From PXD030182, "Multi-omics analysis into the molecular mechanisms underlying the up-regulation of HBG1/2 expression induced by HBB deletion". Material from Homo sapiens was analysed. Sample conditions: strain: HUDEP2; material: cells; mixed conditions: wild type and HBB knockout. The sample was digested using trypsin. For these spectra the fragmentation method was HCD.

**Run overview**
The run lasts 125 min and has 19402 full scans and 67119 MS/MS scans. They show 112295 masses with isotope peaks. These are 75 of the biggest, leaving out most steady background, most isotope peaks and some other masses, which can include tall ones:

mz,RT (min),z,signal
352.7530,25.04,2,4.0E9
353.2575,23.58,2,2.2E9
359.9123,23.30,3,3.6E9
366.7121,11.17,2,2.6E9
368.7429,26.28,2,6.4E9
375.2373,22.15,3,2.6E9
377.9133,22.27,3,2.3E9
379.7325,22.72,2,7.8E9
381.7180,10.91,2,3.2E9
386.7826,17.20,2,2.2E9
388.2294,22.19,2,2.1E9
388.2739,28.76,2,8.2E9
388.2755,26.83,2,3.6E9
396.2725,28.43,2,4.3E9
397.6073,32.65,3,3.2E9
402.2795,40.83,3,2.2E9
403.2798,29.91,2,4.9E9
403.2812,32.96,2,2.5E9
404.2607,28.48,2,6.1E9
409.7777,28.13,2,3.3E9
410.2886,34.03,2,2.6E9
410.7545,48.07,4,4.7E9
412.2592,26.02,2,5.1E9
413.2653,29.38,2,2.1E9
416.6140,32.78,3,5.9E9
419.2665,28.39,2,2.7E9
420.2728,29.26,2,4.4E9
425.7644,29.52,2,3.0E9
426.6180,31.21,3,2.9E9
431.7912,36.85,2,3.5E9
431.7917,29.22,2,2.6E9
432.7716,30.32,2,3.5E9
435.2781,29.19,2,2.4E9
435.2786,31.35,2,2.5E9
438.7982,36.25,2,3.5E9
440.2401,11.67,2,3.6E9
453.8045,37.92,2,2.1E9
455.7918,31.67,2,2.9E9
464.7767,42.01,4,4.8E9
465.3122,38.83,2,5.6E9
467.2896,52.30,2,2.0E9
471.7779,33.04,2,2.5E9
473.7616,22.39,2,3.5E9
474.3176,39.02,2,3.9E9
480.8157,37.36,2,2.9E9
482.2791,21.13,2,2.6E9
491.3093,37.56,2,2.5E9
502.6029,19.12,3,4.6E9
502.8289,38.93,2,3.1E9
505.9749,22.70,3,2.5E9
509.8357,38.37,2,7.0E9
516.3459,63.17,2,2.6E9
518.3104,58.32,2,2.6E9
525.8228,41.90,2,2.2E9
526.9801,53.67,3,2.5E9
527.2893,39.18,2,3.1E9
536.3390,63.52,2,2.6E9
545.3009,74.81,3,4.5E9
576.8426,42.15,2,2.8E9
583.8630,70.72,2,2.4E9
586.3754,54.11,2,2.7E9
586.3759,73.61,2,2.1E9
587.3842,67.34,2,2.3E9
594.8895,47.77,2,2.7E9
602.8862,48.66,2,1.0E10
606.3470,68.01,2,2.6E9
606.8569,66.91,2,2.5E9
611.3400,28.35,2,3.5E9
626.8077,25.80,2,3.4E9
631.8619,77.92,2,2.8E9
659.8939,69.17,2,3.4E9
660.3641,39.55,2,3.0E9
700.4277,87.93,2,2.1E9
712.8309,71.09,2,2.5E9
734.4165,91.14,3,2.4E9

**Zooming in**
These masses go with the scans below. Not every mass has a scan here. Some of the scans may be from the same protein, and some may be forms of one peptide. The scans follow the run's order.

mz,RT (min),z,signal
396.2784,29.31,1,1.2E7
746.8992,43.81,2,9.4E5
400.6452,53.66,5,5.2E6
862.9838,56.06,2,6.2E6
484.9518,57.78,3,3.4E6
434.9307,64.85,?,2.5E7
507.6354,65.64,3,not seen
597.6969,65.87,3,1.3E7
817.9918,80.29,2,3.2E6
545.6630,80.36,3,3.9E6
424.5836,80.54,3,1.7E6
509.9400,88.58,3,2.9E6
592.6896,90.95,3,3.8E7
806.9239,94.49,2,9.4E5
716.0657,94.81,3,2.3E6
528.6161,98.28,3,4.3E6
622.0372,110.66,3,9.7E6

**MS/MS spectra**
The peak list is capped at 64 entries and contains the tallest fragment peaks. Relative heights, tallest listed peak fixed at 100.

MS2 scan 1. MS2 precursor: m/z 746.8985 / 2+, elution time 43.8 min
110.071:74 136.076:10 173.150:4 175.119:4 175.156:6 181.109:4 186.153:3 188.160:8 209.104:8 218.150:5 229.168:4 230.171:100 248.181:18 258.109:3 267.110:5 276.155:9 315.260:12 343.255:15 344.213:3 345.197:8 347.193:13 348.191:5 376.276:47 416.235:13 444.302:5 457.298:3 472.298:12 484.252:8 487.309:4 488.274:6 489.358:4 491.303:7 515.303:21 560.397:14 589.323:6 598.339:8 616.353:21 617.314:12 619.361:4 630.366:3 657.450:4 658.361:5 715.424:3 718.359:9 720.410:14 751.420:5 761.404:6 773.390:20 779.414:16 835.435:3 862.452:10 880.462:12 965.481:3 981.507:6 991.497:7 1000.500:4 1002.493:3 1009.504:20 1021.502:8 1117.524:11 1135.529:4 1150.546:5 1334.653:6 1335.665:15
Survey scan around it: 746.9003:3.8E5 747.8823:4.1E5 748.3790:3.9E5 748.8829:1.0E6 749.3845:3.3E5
Call: (+229.16)-LEGEN(+0.98)TQDK(+229.16)
Confidence in the match: very strong
From: Staphylococcal nuclease domain-containing protein 1 (SND1, Q7KZF4)
Annotation: 230.171 -> tag ion, 376.276 -> y1, 773.390 -> b5, 343.255 -> b1, 720.410 -> y4, 472.298 -> b2, 315.260 -> a1, 1117.524 -> b8, 1021.502 -> y7, 491.303 -> y2, 444.302 -> a2, 658.361 -> b4, 1150.546 -> y8, 619.361 -> y3, 835.435 -> y5, 1002.493 -> b7, 630.366 -> a4

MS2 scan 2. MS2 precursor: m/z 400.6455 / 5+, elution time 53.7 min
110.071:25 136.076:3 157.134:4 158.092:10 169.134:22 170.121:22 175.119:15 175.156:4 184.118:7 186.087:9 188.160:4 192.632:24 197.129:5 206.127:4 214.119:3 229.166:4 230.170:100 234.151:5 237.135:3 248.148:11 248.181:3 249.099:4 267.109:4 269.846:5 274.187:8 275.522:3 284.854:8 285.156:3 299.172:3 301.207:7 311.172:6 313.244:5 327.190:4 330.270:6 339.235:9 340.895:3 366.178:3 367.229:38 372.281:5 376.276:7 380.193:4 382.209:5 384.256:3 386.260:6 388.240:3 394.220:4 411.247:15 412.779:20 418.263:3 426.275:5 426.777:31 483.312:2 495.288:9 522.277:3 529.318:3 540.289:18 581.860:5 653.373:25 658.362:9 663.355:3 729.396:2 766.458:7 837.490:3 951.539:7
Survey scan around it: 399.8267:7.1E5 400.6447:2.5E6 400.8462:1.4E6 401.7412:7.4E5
Call: (+229.16)-HQK(+229.16)PVNAIIEHVR
Confidence in the match: very strong
From: Staphylococcal nuclease domain-containing protein 1 (SND1, Q7KZF4)
Annotation: 230.170 -> tag ion, 367.229 -> b1, 426.777 -> b3(2+), 653.373 -> y5, 110.071 -> imm(H), 169.134 -> int(PV-CO), 540.289 -> y4, 175.119 -> y1, 411.247 -> y3, 248.148 -> b2(2+), 158.092 -> y1-NH3, 186.087 -> int(NA), 495.288 -> b2, 339.235 -> a1, 284.854 -> b3(3+), 274.187 -> y2, 766.458 -> y6, 184.118 -> b1(2+), 951.539 -> y8, 311.172 -> int(PVN), 197.129 -> int(PV), 581.860 -> b6(2+), 382.209 -> int(PVNA), 267.109 -> int(EH), 394.220 -> y3-NH3, 380.193 -> int(IEH), 327.190 -> y5(2+), 206.127 -> y3(2+), 249.099 -> int(EH-H2O), 299.172 -> int(NAI), 522.277 -> y4-H2O, 388.240 -> b6(3+), 837.490 -> y7, 418.263 -> b3-NH3(2+), 214.119 -> int(VN), 285.156 -> int(VNA), 366.178 -> int(EHV), 237.135 -> int(HV)

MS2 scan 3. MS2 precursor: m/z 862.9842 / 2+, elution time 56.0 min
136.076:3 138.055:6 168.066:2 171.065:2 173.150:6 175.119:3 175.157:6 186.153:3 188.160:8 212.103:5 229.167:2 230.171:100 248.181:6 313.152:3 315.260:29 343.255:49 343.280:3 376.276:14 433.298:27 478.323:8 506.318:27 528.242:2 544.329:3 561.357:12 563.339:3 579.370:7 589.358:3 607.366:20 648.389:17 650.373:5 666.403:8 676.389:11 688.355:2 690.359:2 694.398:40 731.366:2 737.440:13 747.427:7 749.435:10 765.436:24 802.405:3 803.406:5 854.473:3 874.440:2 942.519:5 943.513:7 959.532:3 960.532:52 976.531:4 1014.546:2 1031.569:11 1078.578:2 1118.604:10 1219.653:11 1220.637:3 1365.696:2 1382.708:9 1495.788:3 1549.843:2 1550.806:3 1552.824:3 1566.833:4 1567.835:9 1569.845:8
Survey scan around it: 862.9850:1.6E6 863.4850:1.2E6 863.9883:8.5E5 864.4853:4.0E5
Call: (+229.16)-LYTSAPNTSQGK(+229.16)
Confidence in the match: very strong
From: Deoxynucleotidyltransferase terminal-interacting protein 2 (DNTTIP2, Q5QJE6)
Annotation: 230.171 -> tag ion, 960.532 -> y7, 343.255 -> b1, 694.398 -> b4, 315.260 -> a1, 506.318 -> b2, 433.298 -> y2, 765.436 -> b5, 607.366 -> b3, 648.389 -> y4, 376.276 -> y1, 737.440 -> a5, 561.357 -> y3, 1031.569 -> y8, 676.389 -> b4-H2O, 1219.653 -> y10, 1118.604 -> y9, 749.435 -> y5, 1382.708 -> y11, 666.403 -> a4, 478.323 -> a2, 747.427 -> b5-H2O, 579.370 -> a3, 943.513 -> y7-NH3, 212.103 -> int(PN), 942.519 -> y7-H2O, 976.531 -> b7, 544.329 -> y3-NH3, 136.076 -> imm(Y), 313.152 -> int(PNT), 854.473 -> precursor-NH3(2+), 589.358 -> b3-H2O, 1014.546 -> y8-NH3, 1365.696 -> y11-NH3, 528.242 -> int(PNTSQ)

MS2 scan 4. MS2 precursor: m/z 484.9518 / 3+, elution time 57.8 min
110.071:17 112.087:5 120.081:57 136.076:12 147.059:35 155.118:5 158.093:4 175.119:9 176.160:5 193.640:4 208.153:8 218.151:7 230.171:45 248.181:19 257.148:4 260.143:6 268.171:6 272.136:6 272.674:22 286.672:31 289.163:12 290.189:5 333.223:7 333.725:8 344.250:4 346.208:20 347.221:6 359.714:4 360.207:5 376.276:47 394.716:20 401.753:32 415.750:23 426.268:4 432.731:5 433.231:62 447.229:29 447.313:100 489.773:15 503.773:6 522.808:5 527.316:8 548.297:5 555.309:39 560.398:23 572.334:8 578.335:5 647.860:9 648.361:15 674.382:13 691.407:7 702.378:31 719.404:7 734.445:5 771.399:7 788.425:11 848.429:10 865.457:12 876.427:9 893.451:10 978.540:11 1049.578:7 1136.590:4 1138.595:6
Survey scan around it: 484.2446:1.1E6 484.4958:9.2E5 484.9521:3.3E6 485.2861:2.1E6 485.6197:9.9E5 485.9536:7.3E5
Call: [+229.1629]-RGEFC[+71.0371]IAK[+229.1629]
Confidence in the match: strong
From: Staphylococcal nuclease domain-containing protein 1 (SND1, Q7KZF4)
Annotation: 447.313 -> y2, 120.081 -> imm(F), 376.276 -> y1, 230.171 -> tag ion, 555.309 -> b3-NH3, 702.378 -> b4-NH3, 286.672 -> b3(2+), 447.229 -> b5(2+), 560.398 -> y3, 865.457 -> a5, 893.451 -> b5, 876.427 -> b5-NH3, 572.334 -> b3, 719.404 -> b4, 691.407 -> a4, 503.773 -> b6(2+), 360.207 -> b4(2+), 112.087 -> imm(R-NH3), 734.445 -> y4, 193.640 -> b1(2+), 426.268 -> b2-NH3

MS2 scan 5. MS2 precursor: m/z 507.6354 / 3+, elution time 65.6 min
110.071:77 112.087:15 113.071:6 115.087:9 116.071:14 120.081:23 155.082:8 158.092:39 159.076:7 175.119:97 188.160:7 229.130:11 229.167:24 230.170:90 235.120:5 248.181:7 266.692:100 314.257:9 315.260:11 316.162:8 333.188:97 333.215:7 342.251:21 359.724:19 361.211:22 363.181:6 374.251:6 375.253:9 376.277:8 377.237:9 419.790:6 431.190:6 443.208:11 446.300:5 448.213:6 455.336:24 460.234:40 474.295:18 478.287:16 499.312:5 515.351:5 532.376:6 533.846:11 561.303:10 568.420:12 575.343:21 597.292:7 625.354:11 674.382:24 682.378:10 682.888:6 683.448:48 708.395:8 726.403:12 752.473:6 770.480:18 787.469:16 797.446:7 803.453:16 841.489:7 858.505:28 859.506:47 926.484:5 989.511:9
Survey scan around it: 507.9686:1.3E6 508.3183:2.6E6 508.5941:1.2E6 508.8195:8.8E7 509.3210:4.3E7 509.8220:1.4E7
Call: (+229.16)-MLTIDADK(+229.16)R
Confidence in the match: very strong
From: Homeodomain-interacting protein kinase 1 (HIPK1, Q86Z02) (or a close relative)
Annotation: 266.692 -> y2(2+), 175.119 -> y1, 230.170 -> tag ion, 158.092 -> y1-NH3, 361.211 -> b1, 575.343 -> b3, 359.724 -> y4(2+), 474.295 -> b2, 803.453 -> b5, 112.087 -> imm(R-NH3), 989.511 -> b7, 333.215 -> a1, 532.376 -> y2, 515.351 -> y2-NH3, 446.300 -> a2

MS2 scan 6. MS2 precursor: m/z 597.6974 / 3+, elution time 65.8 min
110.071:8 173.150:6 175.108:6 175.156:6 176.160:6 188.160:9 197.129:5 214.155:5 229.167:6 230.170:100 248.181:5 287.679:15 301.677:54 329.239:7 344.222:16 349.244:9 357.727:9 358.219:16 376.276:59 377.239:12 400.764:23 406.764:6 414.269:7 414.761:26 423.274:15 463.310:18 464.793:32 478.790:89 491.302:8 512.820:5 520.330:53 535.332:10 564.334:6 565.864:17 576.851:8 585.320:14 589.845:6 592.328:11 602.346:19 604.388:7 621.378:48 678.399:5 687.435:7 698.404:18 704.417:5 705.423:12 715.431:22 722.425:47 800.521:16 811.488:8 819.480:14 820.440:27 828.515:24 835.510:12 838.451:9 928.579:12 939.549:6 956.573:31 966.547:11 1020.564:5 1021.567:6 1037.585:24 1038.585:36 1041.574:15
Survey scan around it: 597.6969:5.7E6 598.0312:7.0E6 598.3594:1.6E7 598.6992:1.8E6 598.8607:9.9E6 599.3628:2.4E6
Call: (+229.16)-RSEIIQITTGSK(+229.16)
Confidence in the match: very strong
From: DNA repair protein RAD51 homolog 1 (RAD51, Q06609)
Annotation: 230.170 -> tag ion, 478.790 -> b6(2+), 376.276 -> y1, 301.677 -> b3(2+), 520.330 -> y3, 621.378 -> y4, 722.425 -> y5, 956.573 -> b6, 414.761 -> b5(2+), 828.515 -> b5, 715.431 -> b4, 602.346 -> b3, 698.404 -> b4-NH3, 463.310 -> y2, 358.219 -> b4(2+), 800.521 -> a5, 585.320 -> b3-NH3, 928.579 -> a6, 835.510 -> y6, 535.332 -> b7(2+), 576.851 -> b8-H2O(2+), 811.488 -> b5-NH3, 687.435 -> a4, 939.549 -> b6-NH3, 704.417 -> y5-H2O

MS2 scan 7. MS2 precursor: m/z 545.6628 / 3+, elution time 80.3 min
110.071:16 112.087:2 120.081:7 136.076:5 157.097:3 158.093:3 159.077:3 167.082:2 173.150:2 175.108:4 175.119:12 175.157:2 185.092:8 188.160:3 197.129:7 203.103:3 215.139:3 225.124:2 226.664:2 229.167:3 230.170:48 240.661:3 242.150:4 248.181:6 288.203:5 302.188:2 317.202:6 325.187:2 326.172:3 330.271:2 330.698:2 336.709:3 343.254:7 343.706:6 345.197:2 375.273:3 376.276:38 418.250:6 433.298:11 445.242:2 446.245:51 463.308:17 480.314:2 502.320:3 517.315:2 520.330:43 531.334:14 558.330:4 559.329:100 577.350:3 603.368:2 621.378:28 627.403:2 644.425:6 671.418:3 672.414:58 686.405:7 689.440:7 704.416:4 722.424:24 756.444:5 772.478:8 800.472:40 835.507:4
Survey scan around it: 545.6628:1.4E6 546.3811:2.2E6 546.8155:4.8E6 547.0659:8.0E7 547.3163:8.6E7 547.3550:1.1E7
Compared with scan 6, this peptide measures about 156.10 Da lighter. The peaks in common include scan 6's y1, y2, y3, y4, y5 and y6. Moved by the same mass: that scan's b3 to 446.245 (b2 here), b4 to 559.329 (b3 here), b5 to 672.414 (b4 here), b6 to 800.472 (b5 here).
Call: (+229.16)-SEIIQITTGSK(+229.16)
Confidence in the match: very strong
From: DNA repair protein RAD51 homolog 1 (RAD51, Q06609)
Annotation: 559.329 -> b3, 672.414 -> b4, 446.245 -> b2, 230.170 -> tag ion, 520.330 -> y3, 800.472 -> b5, 376.276 -> y1, 621.378 -> y4, 722.424 -> y5, 463.308 -> y2, 531.334 -> a3, 185.092 -> int(TT-H2O), 772.478 -> a5, 197.129 -> int(IT-H2O), 317.202 -> b1, 242.150 -> int(IQ), 175.108 -> int(TT-CO), 704.416 -> y5-H2O, 835.507 -> y6, 215.139 -> int(IT), 502.320 -> y3-H2O, 159.077 -> int(TG), 203.103 -> int(TT), 603.368 -> y4-H2O, 302.188 -> y4-H2O(2+)

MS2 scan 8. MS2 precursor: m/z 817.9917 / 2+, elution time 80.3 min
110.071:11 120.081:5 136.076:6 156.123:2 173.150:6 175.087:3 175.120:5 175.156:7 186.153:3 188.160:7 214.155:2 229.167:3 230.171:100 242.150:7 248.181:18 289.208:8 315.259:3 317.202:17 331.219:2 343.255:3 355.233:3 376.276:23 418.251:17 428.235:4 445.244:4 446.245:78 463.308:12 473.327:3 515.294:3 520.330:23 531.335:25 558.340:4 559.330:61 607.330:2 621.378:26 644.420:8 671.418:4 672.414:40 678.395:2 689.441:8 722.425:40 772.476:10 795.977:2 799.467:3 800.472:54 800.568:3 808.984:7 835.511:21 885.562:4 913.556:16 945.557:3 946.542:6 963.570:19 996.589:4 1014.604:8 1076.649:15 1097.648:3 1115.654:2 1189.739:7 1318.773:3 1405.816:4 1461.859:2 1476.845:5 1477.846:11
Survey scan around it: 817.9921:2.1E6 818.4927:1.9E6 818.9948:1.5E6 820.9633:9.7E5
The same neutral mass as scan 7, in a different charge state and at about the same time. Recurring here: scan 7's b4, b5, y1, y2, y3, y4, y5 and y6.
Call: (+229.16)-SEIIQITTGSK(+229.16)
Confidence in the match: very strong
From: DNA repair protein RAD51 homolog 1 (RAD51, Q06609)
Annotation: 230.171 -> tag ion, 446.245 -> b2, 559.330 -> b3, 800.472 -> b5, 672.414 -> b4, 722.425 -> y5, 621.378 -> y4, 531.335 -> a3, 520.330 -> y3, 376.276 -> y1, 835.511 -> y6, 963.570 -> y7, 317.202 -> b1, 913.556 -> b6, 1076.649 -> y8, 463.308 -> y2, 772.476 -> a5, 1014.604 -> b7, 289.208 -> a1, 644.420 -> a4, 808.984 -> precursor-H2O(2+), 242.150 -> int(IQ), 1189.739 -> y9, 946.542 -> y7-NH3, 996.589 -> b7-H2O, 428.235 -> b2-H2O, 885.562 -> a6, 1097.648 -> b8-H2O, 1318.773 -> y10, 945.557 -> y7-H2O, 355.233 -> int(IIQ), 1115.654 -> b8, 214.155 -> int(IQ-CO)

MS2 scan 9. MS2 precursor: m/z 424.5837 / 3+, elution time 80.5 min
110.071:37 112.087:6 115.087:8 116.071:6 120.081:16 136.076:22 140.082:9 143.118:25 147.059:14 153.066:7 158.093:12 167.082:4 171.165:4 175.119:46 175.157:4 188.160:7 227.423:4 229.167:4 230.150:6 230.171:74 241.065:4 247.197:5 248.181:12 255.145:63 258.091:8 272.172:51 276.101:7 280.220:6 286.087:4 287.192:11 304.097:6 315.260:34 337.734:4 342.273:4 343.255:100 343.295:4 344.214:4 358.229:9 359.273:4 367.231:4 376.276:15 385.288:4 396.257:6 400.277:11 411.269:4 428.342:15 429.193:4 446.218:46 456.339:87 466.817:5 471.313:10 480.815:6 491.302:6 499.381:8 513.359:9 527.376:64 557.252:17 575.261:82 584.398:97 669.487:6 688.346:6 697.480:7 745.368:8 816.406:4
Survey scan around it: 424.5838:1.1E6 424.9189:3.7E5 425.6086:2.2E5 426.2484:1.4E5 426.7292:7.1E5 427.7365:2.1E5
Call: [+229.1629]-LLAGIEC[+71.0371]PR
Confidence in the match: strong
From: Staphylococcal nuclease domain-containing protein 1 (SND1, Q7KZF4)
Annotation: 343.255 -> b1, 584.398 -> b4, 456.339 -> b2, 575.261 -> y4, 230.171 -> tag ion, 527.376 -> b3, 255.145 -> y2-NH3, 272.172 -> y2, 175.119 -> y1, 446.218 -> y3, 315.260 -> a1, 557.252 -> y4-H2O, 428.342 -> a2, 158.093 -> y1-NH3, 499.381 -> a3, 745.368 -> y6, 697.480 -> b5, 276.101 -> int(EC[+71.0371]-CO), 688.346 -> y5, 669.487 -> a5, 112.087 -> imm(R-NH3), 304.097 -> int(EC[+71.0371]), 816.406 -> y7, 429.193 -> y3-NH3, 286.087 -> int(EC[+71.0371]-H2O)

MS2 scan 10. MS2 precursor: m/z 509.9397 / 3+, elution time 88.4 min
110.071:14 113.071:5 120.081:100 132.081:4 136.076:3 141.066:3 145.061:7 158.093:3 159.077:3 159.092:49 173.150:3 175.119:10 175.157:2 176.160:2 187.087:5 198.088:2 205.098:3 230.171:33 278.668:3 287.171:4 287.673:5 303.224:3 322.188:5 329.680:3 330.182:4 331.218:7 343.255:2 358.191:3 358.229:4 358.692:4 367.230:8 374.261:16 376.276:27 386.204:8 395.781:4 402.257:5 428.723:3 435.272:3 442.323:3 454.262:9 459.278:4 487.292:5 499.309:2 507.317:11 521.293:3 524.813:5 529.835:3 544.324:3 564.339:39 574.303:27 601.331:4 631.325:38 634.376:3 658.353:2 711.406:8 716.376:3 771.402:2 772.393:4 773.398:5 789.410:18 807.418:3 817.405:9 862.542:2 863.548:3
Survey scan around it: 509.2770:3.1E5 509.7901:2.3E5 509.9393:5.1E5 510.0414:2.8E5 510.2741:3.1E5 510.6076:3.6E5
Call: (+229.16)-TAGDGWFGMK(+229.16)
Confidence in the match: very strong
From: Deoxynucleotidyltransferase terminal-interacting protein 2 (DNTTIP2, Q5QJE6)
Annotation: 120.081 -> imm(F), 159.092 -> imm(W), 564.339 -> y3, 631.325 -> b5, 230.171 -> tag ion, 376.276 -> y1, 574.303 -> b4, 789.410 -> a6, 374.261 -> a2, 507.317 -> y2, 817.405 -> b6, 711.406 -> y4, 331.218 -> b1, 402.257 -> b2, 459.278 -> b3, 205.098 -> int(FG), 303.224 -> a1

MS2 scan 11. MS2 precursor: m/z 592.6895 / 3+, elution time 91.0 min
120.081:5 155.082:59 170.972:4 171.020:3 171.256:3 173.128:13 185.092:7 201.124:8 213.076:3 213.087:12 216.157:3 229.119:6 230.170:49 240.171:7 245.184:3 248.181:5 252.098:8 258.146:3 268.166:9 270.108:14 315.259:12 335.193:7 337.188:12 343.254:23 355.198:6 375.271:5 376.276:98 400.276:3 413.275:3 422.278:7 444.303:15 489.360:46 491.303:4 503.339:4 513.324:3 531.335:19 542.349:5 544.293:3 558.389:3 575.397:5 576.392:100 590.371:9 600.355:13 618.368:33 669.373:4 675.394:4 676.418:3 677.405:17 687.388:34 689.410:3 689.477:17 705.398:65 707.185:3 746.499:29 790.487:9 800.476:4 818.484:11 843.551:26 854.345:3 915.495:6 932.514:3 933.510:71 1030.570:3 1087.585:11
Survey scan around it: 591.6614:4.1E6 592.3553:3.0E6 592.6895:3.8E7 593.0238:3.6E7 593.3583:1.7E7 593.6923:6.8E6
Call: (+229.16)-LTSSSIDPGLSIK(+229.16)
Confidence in the match: very strong
From: Deoxynucleotidyltransferase terminal-interacting protein 2 (DNTTIP2, Q5QJE6)
Annotation: 576.392 -> y3, 376.276 -> y1, 933.510 -> b7, 705.398 -> b5, 155.082 -> int(PG), 230.170 -> tag ion, 489.360 -> y2, 687.388 -> b5-H2O, 618.368 -> b4, 746.499 -> y5, 843.551 -> y6, 343.254 -> b1, 531.335 -> b3, 689.477 -> y4, 677.405 -> a5, 444.303 -> b2, 270.108 -> int(DPG), 600.355 -> b4-H2O, 173.128 -> int(SI-CO), 315.259 -> a1, 213.087 -> int(DP), 1087.585 -> b9, 818.484 -> b6, 790.487 -> a6, 590.371 -> a4, 268.166 -> int(PGL), 201.124 -> int(SI), 185.092 -> int(DP-CO), 422.278 -> y6(2+), 229.119 -> int(ID), 915.495 -> b7-H2O, 355.198 -> int(PGLS), 503.339 -> a3, 800.476 -> b6-H2O, 245.184 -> y2(2+), 1030.570 -> b8, 513.324 -> b3-H2O, 413.275 -> y6-H2O(2+), 258.146 -> int(GLS)

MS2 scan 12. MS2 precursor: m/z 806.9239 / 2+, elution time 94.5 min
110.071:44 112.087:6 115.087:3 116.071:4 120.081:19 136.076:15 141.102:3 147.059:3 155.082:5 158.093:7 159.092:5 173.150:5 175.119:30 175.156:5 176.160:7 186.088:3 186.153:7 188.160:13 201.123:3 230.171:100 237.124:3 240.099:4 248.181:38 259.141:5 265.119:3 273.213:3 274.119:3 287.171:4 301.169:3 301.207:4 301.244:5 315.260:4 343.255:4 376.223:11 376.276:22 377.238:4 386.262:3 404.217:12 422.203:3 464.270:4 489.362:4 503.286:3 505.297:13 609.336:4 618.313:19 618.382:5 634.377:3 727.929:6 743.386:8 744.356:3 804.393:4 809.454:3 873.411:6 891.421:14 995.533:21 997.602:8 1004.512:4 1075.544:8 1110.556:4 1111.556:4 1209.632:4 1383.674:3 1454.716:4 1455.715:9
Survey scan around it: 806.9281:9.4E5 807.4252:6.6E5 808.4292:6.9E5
Call: [+229.1629]-C[+71.0371]VDWSIAVYTR
Confidence in the match: strong
From: Staphylococcal nuclease domain-containing protein 1 (SND1, Q7KZF4)
Annotation: 230.171 -> tag ion, 175.119 -> y1, 995.533 -> y8, 618.313 -> b3, 136.076 -> imm(Y), 891.421 -> b5, 404.217 -> b1, 376.223 -> a1, 1075.544 -> b7, 158.093 -> y1-NH3, 112.087 -> imm(R-NH3), 873.411 -> b5-H2O, 159.092 -> imm(W), 259.141 -> y2-NH3, 1209.632 -> y10, 804.393 -> b4, 1004.512 -> b6, 609.336 -> y5, 1111.556 -> y9 M+1, 1110.556 -> y9, 503.286 -> b2, 422.203 -> y3-NH3, 809.454 -> y7

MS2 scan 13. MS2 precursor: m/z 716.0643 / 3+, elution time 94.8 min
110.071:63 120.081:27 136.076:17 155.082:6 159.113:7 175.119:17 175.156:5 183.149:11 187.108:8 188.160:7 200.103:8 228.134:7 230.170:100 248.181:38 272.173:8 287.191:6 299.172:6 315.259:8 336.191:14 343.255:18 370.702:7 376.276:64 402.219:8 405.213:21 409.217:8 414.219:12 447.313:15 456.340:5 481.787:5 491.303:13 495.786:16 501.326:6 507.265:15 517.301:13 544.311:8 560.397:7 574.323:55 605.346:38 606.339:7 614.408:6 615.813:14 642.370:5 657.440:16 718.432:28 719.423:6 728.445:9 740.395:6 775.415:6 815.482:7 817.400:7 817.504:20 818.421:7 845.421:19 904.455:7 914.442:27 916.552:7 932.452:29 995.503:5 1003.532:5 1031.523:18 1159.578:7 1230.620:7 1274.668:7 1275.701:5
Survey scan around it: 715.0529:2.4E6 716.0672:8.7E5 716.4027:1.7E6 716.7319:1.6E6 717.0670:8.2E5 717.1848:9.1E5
Call: [+229.1629]-LC[+71.0371]GPC[+71.0371]SVQAVVLNDK[+229.1629]
Confidence in the match: strong
From: M-phase phosphoprotein 8 (MPHOSPH8, Q99549)
Annotation: 230.170 -> tag ion, 376.276 -> y1, 574.323 -> b3, 605.346 -> y3, 932.452 -> b6, 718.432 -> y4, 914.442 -> b6-H2O, 817.504 -> y5, 845.421 -> b5, 343.255 -> b1, 1031.523 -> b7, 491.303 -> y2, 517.301 -> b2, 315.259 -> a1, 1159.578 -> b8, 1230.620 -> b9, 904.455 -> a6, 299.172 -> int(VQA), 1003.532 -> a7

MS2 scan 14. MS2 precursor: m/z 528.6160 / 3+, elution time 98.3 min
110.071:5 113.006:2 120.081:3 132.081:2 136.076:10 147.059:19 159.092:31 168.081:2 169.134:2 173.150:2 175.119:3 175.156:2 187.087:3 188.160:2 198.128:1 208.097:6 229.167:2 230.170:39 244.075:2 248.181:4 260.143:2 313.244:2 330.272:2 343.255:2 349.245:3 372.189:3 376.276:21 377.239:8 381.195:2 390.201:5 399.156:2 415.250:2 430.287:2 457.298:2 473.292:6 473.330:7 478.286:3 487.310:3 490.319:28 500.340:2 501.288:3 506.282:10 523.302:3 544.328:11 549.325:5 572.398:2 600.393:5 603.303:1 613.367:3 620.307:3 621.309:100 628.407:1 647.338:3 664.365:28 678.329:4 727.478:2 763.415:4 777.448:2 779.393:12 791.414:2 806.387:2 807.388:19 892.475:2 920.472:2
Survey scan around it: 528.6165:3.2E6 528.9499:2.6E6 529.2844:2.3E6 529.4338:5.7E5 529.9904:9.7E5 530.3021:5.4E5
Call: [+229.1629]-FEDWLC[+71.0371]NK[+229.1629]
Confidence in the match: strong
From: RNA-binding protein 5 (RBM5, P52756)
Annotation: 621.309 -> b3, 230.170 -> tag ion, 159.092 -> imm(W), 490.319 -> y2, 664.365 -> y3, 376.276 -> y1, 807.388 -> b4, 779.393 -> a4, 506.282 -> b2, 377.239 -> b1, 473.292 -> y2-NH3, 349.245 -> a1, 478.286 -> a2, 120.081 -> imm(F), 647.338 -> y3-NH3, 920.472 -> b5, 892.475 -> a5, 777.448 -> y4, 603.303 -> b3-H2O

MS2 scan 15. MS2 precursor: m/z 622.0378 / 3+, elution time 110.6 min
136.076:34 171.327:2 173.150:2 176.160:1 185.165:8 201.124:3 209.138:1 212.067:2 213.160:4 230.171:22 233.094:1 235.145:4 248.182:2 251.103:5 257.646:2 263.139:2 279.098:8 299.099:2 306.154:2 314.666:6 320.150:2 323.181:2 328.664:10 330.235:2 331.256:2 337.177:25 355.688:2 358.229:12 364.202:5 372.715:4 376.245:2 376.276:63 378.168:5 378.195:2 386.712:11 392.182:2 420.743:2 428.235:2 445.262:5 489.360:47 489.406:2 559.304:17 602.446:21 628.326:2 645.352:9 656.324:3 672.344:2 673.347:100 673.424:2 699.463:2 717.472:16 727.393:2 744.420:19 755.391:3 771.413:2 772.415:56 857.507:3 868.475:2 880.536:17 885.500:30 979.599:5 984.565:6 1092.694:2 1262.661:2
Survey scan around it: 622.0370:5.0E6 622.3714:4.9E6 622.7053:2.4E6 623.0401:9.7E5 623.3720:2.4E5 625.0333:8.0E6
Call: (+229.16)-QSNNVLVYDLLK(+229.16)
Confidence in the match: very strong
From: M-phase phosphoprotein 8 (MPHOSPH8, Q99549)
Annotation: 673.347 -> b4, 376.276 -> y1, 772.415 -> b5, 489.360 -> y2, 136.076 -> imm(Y), 885.500 -> b6, 230.171 -> tag ion, 602.446 -> y3, 744.420 -> a5, 559.304 -> b3, 880.536 -> y5, 717.472 -> y4, 358.229 -> b1, 645.352 -> a4, 185.165 -> int(VL-CO), 279.098 -> int(YD), 984.565 -> b7, 378.168 -> int(VYD), 445.262 -> b2, 979.599 -> y6, 251.103 -> int(YD-CO), 235.145 -> int(VY-CO), 213.160 -> int(VL), 857.507 -> a6, 755.391 -> b5-NH3, 656.324 -> b4-NH3, 263.139 -> int(VY), 868.475 -> b6-NH3, 428.235 -> b2-NH3, 392.182 -> int(YDL), 1262.661 -> b9, 1092.694 -> y7, 330.235 -> a1, 699.463 -> y4-H2O

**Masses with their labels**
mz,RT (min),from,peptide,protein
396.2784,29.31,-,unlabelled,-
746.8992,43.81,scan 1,(+229.16)-LEGEN(+0.98)TQDK(+229.16),SND1
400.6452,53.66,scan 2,(+229.16)-HQK(+229.16)PVNAIIEHVR,SND1
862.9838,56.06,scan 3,(+229.16)-LYTSAPNTSQGK(+229.16),DNTTIP2
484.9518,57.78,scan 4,[+229.1629]-RGEFC[+71.0371]IAK[+229.1629],SND1
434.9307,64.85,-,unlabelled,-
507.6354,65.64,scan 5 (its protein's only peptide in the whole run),(+229.16)-MLTIDADK(+229.16)R,HIPK1 (or a close relative) (rests on one peptide)
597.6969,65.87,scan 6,(+229.16)-RSEIIQITTGSK(+229.16),RAD51
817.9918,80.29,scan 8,(+229.16)-SEIIQITTGSK(+229.16),RAD51
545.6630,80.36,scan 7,(+229.16)-SEIIQITTGSK(+229.16),RAD51
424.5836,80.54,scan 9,[+229.1629]-LLAGIEC[+71.0371]PR,SND1
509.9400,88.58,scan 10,(+229.16)-TAGDGWFGMK(+229.16),DNTTIP2
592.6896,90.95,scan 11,(+229.16)-LTSSSIDPGLSIK(+229.16),DNTTIP2
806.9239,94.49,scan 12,[+229.1629]-C[+71.0371]VDWSIAVYTR,SND1
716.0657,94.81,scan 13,[+229.1629]-LC[+71.0371]GPC[+71.0371]SVQAVVLNDK[+229.1629],MPHOSPH8
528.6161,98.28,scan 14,[+229.1629]-FEDWLC[+71.0371]NK[+229.1629],RBM5
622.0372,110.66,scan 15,(+229.16)-QSNNVLVYDLLK(+229.16),MPHOSPH8

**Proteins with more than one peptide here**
- Scans 1, 2, 4, 9 and 12: 5 peptides of Staphylococcal nuclease domain-containing protein 1 (SND1, Q7KZF4). These scans cover residues 191-203, 296-306, 378-386, 554-562 and 732-739 of its 910 residues.
- Scans 3, 10 and 11: 3 peptides of Deoxynucleotidyltransferase terminal-interacting protein 2 (DNTTIP2, Q5QJE6). These scans cover residues 426-437, 559-571 and 640-649 of its 756 residues.
- Scans 6, 7 and 8: 2 peptides of DNA repair protein RAD51 homolog 1 (RAD51, Q06609). These scans cover residues 96-107 of its 339 residues.
- Scans 13 and 15: 2 peptides of M-phase phosphoprotein 8 (MPHOSPH8, Q99549). These scans cover residues 709-720 and 798-812 of its 860 residues.